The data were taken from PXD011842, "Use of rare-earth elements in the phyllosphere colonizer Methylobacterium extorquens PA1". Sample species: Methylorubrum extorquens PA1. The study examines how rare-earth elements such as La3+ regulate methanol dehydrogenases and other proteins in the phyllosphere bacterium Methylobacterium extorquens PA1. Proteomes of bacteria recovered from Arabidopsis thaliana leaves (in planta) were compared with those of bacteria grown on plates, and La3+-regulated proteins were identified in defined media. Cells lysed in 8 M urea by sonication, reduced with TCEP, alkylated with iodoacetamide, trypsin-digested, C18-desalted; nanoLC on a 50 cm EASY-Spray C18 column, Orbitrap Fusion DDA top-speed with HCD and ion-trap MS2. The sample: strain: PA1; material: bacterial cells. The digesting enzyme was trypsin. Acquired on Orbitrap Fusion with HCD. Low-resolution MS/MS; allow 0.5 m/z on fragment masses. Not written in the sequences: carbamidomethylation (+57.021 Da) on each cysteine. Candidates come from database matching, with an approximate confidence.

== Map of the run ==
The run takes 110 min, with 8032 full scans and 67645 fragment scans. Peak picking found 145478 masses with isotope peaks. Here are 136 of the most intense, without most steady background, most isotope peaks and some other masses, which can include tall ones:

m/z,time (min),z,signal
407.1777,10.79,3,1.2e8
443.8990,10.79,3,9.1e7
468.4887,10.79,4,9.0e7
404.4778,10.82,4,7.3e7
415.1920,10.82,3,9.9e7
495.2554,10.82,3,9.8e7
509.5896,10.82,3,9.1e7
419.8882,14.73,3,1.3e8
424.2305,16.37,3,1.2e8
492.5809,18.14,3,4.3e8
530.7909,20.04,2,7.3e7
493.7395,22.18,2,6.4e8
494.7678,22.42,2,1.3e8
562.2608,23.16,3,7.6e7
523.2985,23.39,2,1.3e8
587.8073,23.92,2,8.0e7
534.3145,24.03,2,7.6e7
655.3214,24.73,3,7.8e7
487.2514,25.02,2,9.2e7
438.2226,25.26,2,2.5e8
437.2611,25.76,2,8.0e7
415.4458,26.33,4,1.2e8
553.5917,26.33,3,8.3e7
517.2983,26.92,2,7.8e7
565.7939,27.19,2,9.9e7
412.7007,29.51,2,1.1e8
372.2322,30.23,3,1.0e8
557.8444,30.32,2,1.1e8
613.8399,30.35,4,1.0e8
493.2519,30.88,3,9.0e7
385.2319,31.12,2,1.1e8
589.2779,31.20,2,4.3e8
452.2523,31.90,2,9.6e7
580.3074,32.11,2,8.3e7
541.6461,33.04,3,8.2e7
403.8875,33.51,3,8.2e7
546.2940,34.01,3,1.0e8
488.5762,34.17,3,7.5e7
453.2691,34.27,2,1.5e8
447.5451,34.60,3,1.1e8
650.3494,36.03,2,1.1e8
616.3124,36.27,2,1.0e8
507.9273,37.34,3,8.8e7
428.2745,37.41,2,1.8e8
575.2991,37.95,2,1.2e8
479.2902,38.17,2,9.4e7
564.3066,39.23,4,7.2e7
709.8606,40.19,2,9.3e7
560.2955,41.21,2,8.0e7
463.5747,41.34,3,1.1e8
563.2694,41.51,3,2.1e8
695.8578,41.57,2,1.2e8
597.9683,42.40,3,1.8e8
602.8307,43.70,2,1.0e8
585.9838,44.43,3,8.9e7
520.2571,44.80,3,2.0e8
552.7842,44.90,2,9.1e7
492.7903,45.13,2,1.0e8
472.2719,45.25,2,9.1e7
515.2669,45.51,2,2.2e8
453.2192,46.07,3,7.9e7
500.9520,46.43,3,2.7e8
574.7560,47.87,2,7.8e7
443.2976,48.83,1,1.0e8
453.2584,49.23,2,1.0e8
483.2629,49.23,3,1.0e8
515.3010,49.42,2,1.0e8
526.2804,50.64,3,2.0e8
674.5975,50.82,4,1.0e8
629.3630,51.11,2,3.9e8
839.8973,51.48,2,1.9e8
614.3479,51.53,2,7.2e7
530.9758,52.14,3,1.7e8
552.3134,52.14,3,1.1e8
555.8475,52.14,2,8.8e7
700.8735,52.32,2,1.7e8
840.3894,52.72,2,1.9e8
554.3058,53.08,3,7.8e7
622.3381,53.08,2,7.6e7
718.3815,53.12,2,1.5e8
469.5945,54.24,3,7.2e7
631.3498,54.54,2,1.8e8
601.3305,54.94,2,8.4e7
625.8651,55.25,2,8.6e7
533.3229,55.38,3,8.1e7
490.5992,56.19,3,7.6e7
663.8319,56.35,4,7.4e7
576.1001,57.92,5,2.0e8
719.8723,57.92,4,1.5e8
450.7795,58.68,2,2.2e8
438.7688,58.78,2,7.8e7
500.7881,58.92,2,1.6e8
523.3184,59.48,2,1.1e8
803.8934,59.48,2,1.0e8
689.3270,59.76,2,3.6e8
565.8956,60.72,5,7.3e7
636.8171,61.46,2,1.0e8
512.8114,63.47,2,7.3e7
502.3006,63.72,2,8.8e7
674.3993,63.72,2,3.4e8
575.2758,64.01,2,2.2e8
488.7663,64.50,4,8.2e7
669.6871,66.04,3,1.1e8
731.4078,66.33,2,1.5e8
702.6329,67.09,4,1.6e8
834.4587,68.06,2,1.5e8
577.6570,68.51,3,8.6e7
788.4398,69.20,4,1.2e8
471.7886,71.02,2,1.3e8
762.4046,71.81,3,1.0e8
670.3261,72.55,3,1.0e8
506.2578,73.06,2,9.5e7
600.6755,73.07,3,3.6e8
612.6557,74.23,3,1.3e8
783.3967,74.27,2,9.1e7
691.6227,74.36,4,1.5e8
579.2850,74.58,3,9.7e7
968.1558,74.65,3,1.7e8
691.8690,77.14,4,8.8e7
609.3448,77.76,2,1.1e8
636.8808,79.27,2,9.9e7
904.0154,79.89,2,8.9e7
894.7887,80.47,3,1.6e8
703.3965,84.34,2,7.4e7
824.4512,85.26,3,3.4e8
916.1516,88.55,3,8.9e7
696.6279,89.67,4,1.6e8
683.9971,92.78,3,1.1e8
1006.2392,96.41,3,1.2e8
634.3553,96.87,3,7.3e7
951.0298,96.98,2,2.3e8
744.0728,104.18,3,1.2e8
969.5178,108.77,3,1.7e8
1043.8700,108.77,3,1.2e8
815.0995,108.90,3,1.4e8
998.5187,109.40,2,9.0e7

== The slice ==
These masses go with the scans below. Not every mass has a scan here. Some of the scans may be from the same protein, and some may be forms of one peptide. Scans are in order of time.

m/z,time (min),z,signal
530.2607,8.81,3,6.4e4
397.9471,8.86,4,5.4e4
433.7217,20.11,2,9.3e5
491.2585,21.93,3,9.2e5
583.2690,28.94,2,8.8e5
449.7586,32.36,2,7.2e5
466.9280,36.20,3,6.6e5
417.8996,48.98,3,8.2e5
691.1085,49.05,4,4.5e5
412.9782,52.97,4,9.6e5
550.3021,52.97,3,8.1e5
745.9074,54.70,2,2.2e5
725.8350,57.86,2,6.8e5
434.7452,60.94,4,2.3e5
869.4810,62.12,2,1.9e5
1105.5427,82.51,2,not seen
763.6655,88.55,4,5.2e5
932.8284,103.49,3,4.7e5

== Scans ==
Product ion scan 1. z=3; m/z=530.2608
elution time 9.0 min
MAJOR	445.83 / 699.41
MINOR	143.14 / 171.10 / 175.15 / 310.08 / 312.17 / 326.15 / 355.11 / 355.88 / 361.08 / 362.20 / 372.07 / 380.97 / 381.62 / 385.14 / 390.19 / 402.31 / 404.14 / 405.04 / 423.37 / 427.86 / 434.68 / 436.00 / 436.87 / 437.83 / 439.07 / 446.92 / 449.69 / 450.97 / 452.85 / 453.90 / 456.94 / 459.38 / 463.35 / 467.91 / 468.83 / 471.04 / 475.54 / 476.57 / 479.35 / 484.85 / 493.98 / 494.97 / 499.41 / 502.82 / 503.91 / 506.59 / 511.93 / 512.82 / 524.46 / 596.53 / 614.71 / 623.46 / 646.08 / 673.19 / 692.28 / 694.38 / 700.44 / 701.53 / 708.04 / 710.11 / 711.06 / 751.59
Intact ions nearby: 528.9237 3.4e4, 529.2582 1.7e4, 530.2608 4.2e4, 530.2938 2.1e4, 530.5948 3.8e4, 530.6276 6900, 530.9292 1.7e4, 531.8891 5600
First choice: AGVVTRDEREDGER
ID confidence: high
Fragment ions:
445.83 → y7^2
699.41 → b7
700.44 → b7 isotope
614.71 → b11^2
524.46 → precursor-H2O^3
436.87 → y7-H2O^2
361.08 → y3
175.15 → y1

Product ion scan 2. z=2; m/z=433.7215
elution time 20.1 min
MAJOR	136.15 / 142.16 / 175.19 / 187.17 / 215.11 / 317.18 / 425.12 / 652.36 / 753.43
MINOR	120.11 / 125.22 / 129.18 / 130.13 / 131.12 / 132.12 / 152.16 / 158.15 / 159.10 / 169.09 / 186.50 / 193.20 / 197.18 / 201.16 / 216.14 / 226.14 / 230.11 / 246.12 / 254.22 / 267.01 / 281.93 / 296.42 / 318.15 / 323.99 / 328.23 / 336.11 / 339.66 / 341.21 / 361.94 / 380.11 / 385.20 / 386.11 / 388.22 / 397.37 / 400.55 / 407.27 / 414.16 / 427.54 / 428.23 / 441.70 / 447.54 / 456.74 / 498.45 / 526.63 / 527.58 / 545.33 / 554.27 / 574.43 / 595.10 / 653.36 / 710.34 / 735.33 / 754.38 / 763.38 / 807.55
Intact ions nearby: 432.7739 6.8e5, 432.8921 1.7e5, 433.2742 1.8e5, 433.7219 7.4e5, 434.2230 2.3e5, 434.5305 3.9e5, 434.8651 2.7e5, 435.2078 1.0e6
First choice: LTGYDAAR
ID confidence: very high
Fragment ions:
652.36 → y6
187.17 → a2
753.43 → y7
215.11 → b2
175.19 → y1
317.18 → y3
136.15 → immonium Y
754.38 → y7 isotope
653.36 → y6 isotope
254.22 → b3-H2O
595.10 → y5
407.27 → a4
246.12 → y2
414.16 → y4-H2O
197.18 → b2-H2O
158.15 → y1-NH3
735.33 → y7-H2O

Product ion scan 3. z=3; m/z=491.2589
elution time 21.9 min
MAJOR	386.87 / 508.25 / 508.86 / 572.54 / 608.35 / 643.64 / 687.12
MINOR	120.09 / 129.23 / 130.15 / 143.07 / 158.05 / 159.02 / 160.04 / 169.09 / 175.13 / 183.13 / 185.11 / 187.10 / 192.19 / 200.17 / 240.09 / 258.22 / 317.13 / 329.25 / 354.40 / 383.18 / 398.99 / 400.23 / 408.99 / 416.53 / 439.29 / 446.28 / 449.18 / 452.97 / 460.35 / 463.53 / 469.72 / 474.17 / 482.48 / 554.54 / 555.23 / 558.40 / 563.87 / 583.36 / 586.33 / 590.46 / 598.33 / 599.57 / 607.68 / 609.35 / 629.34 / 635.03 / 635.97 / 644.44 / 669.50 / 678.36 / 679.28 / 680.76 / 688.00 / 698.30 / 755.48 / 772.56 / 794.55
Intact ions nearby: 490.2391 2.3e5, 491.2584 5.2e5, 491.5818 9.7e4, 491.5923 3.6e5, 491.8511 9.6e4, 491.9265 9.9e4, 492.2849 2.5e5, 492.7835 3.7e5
First choice: VSAAQGADGRLEAAR
ID confidence: very high
Fragment ions:
687.12 → y14^2
643.64 → y13^2
572.54 → y11^2
386.87 → y7^2
508.25 → y10^2
187.10 → b2
607.68 → y12^2
159.02 → a2 or y3^2
175.13 → y1
169.09 → b2-H2O
240.09 → b3-H2O
317.13 → y3
329.25 → b4
446.28 → y4
772.56 → y7

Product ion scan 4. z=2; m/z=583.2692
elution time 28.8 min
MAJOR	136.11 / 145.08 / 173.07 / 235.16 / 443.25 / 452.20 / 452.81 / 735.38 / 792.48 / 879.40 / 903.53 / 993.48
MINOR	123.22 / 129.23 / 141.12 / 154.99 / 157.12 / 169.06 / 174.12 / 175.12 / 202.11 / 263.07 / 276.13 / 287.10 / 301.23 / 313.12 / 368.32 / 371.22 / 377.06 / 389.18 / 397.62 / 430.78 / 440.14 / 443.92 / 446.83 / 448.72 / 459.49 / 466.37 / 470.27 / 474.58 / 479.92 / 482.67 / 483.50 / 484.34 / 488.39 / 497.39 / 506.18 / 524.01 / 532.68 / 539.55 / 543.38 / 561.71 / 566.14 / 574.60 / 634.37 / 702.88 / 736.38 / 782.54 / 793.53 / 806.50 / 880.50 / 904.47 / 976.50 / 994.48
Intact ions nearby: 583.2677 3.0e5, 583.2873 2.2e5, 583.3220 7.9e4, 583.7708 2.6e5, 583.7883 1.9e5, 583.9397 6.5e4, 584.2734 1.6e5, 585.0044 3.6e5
First choice: unknown

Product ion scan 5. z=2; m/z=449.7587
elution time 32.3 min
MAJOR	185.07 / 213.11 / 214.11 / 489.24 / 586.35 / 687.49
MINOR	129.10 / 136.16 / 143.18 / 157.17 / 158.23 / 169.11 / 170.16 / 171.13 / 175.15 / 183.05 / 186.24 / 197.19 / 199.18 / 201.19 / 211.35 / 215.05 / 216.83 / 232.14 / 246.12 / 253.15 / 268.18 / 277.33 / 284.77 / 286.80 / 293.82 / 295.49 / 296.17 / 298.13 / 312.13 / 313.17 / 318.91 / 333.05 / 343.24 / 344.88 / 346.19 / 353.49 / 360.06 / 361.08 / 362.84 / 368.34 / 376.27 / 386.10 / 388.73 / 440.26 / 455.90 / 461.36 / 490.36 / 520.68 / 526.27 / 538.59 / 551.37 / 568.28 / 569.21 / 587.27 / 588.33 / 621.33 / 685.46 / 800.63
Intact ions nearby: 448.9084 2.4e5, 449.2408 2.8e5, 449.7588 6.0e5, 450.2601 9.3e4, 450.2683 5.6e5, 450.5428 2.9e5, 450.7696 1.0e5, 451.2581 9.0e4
First choice: VNVPLSGGR
ID confidence: very high
Fragment ions:
586.35 → y6
214.11 → b2
489.24 → y5
293.82 → y6^2
587.27 → y6 isotope
197.19 → b2-NH3
313.17 → b3
685.46 → y7
157.17 → y1-H2O
376.27 → y4
175.15 → y1
232.14 → y2
296.17 → b3-NH3
490.36 → y5 isotope

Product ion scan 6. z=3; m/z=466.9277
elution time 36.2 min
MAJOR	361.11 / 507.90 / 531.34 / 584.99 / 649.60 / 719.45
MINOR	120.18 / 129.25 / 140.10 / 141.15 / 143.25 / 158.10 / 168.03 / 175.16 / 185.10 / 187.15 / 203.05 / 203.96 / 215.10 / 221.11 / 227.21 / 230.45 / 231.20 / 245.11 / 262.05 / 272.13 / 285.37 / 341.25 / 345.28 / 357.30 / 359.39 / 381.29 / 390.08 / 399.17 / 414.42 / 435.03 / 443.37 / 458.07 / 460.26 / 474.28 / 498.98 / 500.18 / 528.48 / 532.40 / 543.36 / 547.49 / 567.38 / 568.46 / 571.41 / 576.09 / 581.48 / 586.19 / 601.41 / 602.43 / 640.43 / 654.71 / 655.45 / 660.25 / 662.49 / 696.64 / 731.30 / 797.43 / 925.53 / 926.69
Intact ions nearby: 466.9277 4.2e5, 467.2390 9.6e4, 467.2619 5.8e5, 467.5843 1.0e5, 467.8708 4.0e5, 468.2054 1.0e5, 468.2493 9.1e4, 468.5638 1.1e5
First choice: TEIRAPEAGIVSR
ID confidence: very high
Fragment ions:
584.99 → y11^2
361.11 → y3
531.34 → y5
649.60 → y12^2
203.05 → a2
602.43 → y6
175.16 → y1
231.20 → b2
797.43 → b7
528.48 → y10^2
640.43 → y12-H2O^2 or a6
357.30 → y7-H2O^2
399.17 → b7^2
474.28 → y4
262.05 → y2
925.53 → b9
731.30 → y7
532.40 → y5 isotope
571.41 → b5
158.10 → y1-NH3
926.69 → b9 isotope
543.36 → a5
245.11 → y2-NH3

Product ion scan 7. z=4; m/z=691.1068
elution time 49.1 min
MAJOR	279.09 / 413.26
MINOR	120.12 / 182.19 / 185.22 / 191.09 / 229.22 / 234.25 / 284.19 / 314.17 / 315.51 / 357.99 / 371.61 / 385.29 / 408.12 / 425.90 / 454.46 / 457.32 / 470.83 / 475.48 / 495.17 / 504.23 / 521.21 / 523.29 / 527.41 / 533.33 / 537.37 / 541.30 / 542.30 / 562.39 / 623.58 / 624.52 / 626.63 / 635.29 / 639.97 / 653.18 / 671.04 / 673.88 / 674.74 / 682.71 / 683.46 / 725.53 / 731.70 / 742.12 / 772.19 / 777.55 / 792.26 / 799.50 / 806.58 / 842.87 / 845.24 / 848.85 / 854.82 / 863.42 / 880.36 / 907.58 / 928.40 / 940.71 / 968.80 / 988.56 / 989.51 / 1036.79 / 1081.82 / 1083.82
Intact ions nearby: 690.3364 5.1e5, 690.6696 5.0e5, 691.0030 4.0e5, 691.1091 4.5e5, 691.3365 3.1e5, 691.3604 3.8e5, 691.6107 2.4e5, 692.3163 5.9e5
First choice: FALRPALGNVDKVQSEETGNNSSLSK
ID confidence: high
Fragment ions:
385.29 → b7^2
806.58 → y8
682.71 → b13-H2O^2 or y13-NH3^2
120.12 → immonium F
533.33 → b15^3
863.42 → b16^2
234.25 → y2
907.58 → y9
848.85 → y24^3
854.82 → b16-H2O^2
928.40 → b17^2
635.29 → y6
521.21 → y5
454.46 → y9^2
968.80 → y18^2
940.71 → b9
1036.79 → y10
470.83 → b9^2

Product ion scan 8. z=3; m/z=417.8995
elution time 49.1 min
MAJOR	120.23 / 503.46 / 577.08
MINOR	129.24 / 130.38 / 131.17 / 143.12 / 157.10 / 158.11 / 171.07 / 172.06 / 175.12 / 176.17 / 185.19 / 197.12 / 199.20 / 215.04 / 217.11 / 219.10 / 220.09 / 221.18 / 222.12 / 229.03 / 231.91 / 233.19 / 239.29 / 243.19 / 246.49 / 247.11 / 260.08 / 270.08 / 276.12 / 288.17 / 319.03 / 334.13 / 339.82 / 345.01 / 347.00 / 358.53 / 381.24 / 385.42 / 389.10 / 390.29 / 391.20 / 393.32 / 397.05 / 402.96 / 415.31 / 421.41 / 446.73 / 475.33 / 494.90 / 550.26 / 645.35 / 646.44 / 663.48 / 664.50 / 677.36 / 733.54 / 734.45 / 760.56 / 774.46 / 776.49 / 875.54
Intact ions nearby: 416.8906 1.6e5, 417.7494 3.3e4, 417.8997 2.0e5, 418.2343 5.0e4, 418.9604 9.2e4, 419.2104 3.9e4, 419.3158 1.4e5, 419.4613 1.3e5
First choice: VFIVDREFAR
ID confidence: very high
Fragment ions:
503.46 → y8^2
577.08 → y9^2
120.23 → immonium F
446.73 → y7^2
219.10 → a2
175.12 → y1
339.82 → y5^2
421.41 → b7-H2O^2
247.11 → b2
393.32 → y3

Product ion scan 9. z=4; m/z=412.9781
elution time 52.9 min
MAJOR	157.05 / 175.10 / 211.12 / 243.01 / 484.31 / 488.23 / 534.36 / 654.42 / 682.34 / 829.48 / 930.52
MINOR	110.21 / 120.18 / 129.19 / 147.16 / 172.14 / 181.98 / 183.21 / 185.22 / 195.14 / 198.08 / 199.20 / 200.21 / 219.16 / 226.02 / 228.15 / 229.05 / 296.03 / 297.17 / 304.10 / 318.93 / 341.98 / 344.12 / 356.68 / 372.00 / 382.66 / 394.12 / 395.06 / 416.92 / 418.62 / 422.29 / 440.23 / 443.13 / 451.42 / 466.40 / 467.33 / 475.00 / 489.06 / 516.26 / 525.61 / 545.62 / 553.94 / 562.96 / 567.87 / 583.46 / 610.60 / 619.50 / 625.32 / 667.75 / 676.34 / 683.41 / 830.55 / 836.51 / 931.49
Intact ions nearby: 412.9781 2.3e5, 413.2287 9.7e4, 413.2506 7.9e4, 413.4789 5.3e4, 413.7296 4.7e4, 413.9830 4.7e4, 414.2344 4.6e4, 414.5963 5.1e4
First choice: ALLNLGHTFGHALER
ID confidence: very high
Fragment ions:
484.31 → b9^2
157.05 → a2 or y1-H2O
682.34 → y6
930.52 → y8
175.10 → y1
488.23 → y4
829.48 → y7
534.36 → y9^2
619.50 → y11^2
562.96 → y10^2
931.49 → y8 isotope
185.22 → b2
625.32 → y5
120.18 → immonium F
110.21 → immonium H
489.06 → y4 isotope
676.34 → y12^2
304.10 → y2
683.41 → y6 isotope
830.55 → y7 isotope

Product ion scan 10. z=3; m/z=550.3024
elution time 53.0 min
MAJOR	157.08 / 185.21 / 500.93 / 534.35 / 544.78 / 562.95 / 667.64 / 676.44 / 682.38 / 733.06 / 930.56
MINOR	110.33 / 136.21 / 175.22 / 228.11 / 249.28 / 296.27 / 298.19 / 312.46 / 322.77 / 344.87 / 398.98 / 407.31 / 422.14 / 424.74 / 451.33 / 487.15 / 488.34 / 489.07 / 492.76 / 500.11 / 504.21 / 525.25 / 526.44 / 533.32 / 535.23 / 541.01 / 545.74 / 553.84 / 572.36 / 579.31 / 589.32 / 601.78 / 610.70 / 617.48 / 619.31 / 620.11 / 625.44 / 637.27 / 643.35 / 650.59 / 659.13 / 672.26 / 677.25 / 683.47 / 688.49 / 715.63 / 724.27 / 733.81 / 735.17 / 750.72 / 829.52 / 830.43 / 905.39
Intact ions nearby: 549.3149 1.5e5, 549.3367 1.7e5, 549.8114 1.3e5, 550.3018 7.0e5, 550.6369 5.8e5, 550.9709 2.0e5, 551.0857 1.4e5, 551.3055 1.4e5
Same neutral mass as scan 9, at another charge and at about the same time. Shared peaks include that scan's y5, y6, y7, y8, y9^2, y10^2, y11^2 and y12^2.
First choice: ALLNLGHTFGHALER
ID confidence: very high
Fragment ions:
733.06 → y13^2
676.44 → y12^2
157.08 → y1-H2O or a2
185.21 → b2
682.38 → y6
930.56 → y8
562.95 → y10^2
534.35 → y9^2
488.34 → y4
829.52 → y7
619.31 → y11^2
298.19 → b3
683.47 → y6 isotope
175.22 → y1
625.44 → y5
830.43 → y7 isotope

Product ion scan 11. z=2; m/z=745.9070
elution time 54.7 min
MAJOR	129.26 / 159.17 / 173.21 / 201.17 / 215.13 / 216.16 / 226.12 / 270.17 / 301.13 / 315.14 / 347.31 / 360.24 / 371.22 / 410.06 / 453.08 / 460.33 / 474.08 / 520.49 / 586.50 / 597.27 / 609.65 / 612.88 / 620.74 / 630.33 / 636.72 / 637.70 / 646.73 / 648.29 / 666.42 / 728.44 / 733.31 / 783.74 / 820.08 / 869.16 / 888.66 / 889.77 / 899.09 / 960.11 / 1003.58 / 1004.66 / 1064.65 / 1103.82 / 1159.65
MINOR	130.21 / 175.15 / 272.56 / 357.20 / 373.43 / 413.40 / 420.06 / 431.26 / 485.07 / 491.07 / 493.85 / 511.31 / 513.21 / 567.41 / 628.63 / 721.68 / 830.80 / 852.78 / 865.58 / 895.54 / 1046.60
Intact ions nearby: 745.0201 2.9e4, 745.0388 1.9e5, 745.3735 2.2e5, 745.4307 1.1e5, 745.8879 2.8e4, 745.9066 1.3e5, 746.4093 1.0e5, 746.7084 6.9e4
First choice: VTTSVDSNGGIISLK
ID confidence: high
Fragment ions:
1003.58 → y10
173.21 → a2
129.26 → y1-H2O
460.33 → y4
888.66 → y9
371.22 → b4-H2O
630.33 → y6
347.31 → y3
201.17 → b2

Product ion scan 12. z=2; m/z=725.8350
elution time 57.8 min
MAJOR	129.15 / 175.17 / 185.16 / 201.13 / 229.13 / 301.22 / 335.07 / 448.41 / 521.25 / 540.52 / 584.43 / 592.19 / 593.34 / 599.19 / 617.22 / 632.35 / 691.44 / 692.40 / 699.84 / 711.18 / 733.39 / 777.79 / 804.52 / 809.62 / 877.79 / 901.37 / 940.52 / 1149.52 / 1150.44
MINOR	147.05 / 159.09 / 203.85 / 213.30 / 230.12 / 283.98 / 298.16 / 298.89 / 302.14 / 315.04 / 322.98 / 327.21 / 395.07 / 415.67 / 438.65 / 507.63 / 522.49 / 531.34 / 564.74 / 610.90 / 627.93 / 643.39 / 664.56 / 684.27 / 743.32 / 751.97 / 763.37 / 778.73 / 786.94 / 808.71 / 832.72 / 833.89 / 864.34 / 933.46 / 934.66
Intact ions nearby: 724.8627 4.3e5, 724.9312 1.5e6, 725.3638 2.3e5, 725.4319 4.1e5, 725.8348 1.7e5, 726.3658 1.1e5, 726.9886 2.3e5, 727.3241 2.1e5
First choice: EATSEELVAWCR
ID confidence: very high
Fragment ions:
592.19 → y4
691.44 → y5
521.25 → y3
175.17 → y1
1149.52 → y9
804.52 → y6
201.13 → b2
1150.44 → y9 isotope
335.07 → y2
933.46 → y7
159.09 → immonium W

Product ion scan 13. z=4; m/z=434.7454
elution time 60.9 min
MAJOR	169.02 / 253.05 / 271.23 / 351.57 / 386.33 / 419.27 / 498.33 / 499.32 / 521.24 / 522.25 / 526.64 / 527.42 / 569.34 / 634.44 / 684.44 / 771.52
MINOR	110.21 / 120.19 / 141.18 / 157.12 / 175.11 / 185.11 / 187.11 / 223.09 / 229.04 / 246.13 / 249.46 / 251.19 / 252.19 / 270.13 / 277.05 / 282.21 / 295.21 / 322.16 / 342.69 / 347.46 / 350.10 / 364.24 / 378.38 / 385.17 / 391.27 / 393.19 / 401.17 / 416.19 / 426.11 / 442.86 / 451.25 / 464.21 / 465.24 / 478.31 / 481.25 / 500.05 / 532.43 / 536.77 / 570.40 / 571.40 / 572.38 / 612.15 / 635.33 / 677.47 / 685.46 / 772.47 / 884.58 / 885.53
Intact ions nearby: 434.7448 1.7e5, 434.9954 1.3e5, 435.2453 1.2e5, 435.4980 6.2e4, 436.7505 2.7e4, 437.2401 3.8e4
First choice: IRLDADPALHIGAFAR
ID confidence: very high
Fragment ions:
521.24 → y5
498.33 → b4
386.33 → y7^2
634.44 → y6
684.44 → b6
569.34 → b5
351.57 → y10^3
522.25 → y5 isotope
526.64 → y10^2
771.52 → y7
499.32 → b4 isotope
442.86 → y8^2
635.33 → y6 isotope
570.40 → b5 isotope
685.46 → b6 isotope
478.31 → y9^2
270.13 → b2
110.21 → immonium H
464.21 → y4
391.27 → b7^2
175.11 → y1
884.58 → y8
772.47 → y7 isotope
393.19 → y3
246.13 → y2
120.19 → immonium F
481.25 → b4-NH3
465.24 → y4 isotope
342.69 → b6^2
157.12 → y1-H2O
677.47 → y13^2

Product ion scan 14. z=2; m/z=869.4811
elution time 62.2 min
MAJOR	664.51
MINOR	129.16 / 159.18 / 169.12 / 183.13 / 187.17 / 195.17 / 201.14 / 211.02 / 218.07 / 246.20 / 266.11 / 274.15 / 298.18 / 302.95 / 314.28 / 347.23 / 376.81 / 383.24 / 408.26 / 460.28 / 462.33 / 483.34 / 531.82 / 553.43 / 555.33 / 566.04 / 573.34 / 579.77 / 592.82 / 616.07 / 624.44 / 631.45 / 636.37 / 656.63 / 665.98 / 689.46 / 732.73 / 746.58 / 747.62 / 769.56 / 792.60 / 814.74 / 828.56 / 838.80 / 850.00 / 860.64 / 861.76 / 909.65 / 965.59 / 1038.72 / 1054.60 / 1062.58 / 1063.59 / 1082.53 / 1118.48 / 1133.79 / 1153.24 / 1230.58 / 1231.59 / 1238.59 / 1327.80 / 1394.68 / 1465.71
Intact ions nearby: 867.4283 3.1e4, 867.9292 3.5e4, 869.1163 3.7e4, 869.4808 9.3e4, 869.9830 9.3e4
First choice: TVPLPPAPPPGEPIEAR
ID confidence: very high
Fragment ions:
664.51 → y13^2
1062.58 → y10
860.64 → precursor-H2O^2
531.82 → y10^2
1230.58 → y12
246.20 → y2
965.59 → y9
183.13 → b2-H2O
383.24 → a4
1327.80 → y13
298.18 → b3
1133.79 → y11
769.56 → y15^2
1231.59 → y12 isotope
201.14 → b2
1063.59 → y10 isotope

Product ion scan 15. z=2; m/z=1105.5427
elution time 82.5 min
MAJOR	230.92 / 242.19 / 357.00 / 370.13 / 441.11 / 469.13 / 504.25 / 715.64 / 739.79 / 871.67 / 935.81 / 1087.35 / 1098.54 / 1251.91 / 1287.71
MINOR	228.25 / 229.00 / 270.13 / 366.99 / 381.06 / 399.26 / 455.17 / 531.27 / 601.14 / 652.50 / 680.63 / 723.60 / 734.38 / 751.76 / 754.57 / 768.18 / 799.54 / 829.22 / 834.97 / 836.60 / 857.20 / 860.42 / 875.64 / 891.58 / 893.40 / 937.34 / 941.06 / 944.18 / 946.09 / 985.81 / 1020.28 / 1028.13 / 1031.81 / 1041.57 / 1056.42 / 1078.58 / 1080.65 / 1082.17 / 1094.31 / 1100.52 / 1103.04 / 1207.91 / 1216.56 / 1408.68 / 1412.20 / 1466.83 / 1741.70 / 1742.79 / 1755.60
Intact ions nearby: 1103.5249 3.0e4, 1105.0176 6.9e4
First choice: LQQVPGGAGDPDALLDAMAQDK
ID confidence: high
Fragment ions:
370.13 → b3
242.19 → b2
871.67 → y18^2
1287.71 → y12
441.11 → a4
469.13 → b4
1741.70 → y18
734.38 → b8-NH3
891.58 → y8
1020.28 → b11
1742.79 → y18 isotope

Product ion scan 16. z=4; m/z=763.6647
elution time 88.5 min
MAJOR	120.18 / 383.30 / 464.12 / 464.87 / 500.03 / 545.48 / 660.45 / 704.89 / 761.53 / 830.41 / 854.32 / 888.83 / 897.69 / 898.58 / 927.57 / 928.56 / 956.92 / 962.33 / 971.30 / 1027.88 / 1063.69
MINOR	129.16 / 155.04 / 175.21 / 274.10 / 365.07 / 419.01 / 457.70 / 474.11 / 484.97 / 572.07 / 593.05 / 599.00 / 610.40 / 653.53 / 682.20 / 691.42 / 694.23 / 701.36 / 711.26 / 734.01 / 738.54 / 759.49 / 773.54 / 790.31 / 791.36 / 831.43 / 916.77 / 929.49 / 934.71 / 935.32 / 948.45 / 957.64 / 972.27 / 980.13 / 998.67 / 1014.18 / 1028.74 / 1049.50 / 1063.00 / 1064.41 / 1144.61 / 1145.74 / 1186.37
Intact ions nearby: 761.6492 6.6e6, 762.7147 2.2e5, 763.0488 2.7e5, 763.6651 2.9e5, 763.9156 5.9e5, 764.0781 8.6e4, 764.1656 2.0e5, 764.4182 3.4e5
First choice: VRDGQLTFILAHGIGQSFIAPGIDAAEVR
ID confidence: very high
Fragment ions:
927.57 → y9
888.83 → b17-H2O^2 or y26-H2O^3
971.30 → b18^2
962.33 → b18-H2O^2
897.69 → b17^2
928.56 → y9 isotope
120.18 → immonium F
500.03 → y10^2
761.53 → b14^2
830.41 → y8
854.32 → b16^2
545.48 → y5
660.45 → y6
1027.88 → b19^2
704.89 → b13^2
998.67 → y10
790.31 → b15^2
773.54 → y7
831.43 → y8 isotope
759.49 → precursor-H2O^4
175.21 → y1

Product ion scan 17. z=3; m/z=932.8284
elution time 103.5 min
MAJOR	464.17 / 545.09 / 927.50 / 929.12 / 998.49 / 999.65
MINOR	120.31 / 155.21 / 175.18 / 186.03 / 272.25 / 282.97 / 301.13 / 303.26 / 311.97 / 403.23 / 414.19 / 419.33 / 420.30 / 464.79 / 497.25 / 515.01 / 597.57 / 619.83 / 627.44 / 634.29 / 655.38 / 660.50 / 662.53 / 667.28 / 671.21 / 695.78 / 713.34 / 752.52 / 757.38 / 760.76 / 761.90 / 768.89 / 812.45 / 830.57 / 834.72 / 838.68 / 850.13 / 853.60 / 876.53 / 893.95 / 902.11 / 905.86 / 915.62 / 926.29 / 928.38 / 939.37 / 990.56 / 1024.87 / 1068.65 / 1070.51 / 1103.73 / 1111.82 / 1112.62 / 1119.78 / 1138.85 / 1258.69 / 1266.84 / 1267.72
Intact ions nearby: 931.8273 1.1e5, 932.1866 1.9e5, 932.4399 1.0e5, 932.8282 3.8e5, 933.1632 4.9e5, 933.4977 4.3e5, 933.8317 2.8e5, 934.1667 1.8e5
Compared with scan 16, this peptide measures about 255.17 Da lighter. Recurring here: scan 16's y1, y6, y8, y9 and y10.
First choice: DGQLTFILAHGIGQSFIAPGIDAAEVR
ID confidence: very high
Fragment ions:
927.50 → y9
464.17 → y9^2
998.49 → y10
999.65 → y10 isotope
1111.82 → y11
301.13 → b3
928.38 → y9 isotope
497.25 → b5-H2O
660.50 → y6
1266.84 → b12
634.29 → a6 or b12^2
830.57 → y8
414.19 → b4
1267.72 → b12 isotope
175.18 → y1
1258.69 → y12
403.23 → y3
120.31 → immonium F
812.45 → y8-H2O
515.01 → b5

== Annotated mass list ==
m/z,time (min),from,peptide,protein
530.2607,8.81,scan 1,AGVVTRDEREDGER,aroK
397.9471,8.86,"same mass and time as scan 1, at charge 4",AGVVTRDEREDGER,aroK
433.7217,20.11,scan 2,LTGYDAAR,aroK
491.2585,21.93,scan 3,VSAAQGADGRLEAAR,Efflux RND transporter periplasmic adaptor subunit (A0AAX3WEE2)
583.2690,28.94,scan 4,not assigned,-
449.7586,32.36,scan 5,VNVPLSGGR,aroK
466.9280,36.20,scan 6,TEIRAPEAGIVSR,Efflux RND transporter periplasmic adaptor subunit (A0AAX3WEE2)
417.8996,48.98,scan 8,VFIVDREFAR,3-methylmercaptopropionyl-CoA ligase (B7KP64)
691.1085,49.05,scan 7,FALRPALGNVDKVQSEETGNNSSLSK,Capsule biosynthesis protein (A0AAX3WL75)
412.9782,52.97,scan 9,ALLNLGHTFGHALER,aroK
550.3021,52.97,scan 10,ALLNLGHTFGHALER,aroK
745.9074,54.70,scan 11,VTTSVDSNGGIISLK,Capsule biosynthesis protein (A0AAX3WL75)
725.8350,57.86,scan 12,EATSEELVAWCR,3-methylmercaptopropionyl-CoA ligase (B7KP64)
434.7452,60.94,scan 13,IRLDADPALHIGAFAR,Efflux RND transporter periplasmic adaptor subunit (A0AAX3WEE2)
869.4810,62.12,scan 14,TVPLPPAPPPGEPIEAR,aroK
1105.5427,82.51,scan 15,LQQVPGGAGDPDALLDAMAQDK,aroK
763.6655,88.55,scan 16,VRDGQLTFILAHGIGQSFIAPGIDAAEVR,aroK
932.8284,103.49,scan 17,DGQLTFILAHGIGQSFIAPGIDAAEVR,aroK

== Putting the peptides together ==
- Scans 1, 2, 5, 9, 10, 14, 15, 16 and 17: 8 peptides of Multifunctional fusion protein (aroK, A0A2N9AUD2, Methylorubrum extorquens). These scans cover residues 2-18, 215-223, 438-474, 519-540 and 542-570 of its 579 residues.
- Scans 3, 6 and 13: 3 peptides of Efflux RND transporter periplasmic adaptor subunit (KEC54_22110, A0AAX3WEE2, Methylorubrum extorquens). These scans cover residues 167-181, 208-220 and 297-312 of its 402 residues.
- Scans 7 and 11: 2 peptides of Capsule biosynthesis protein (KEC54_04065, A0AAX3WL75, Methylorubrum extorquens). These scans cover residues 88-113 and 174-188 of its 414 residues.
- Scans 8 and 12: 2 peptides of 3-methylmercaptopropionyl-CoA ligase (Mchl_4540, B7KP64, Methylorubrum extorquens). These scans cover residues 121-130 and 495-506 of its 543 residues.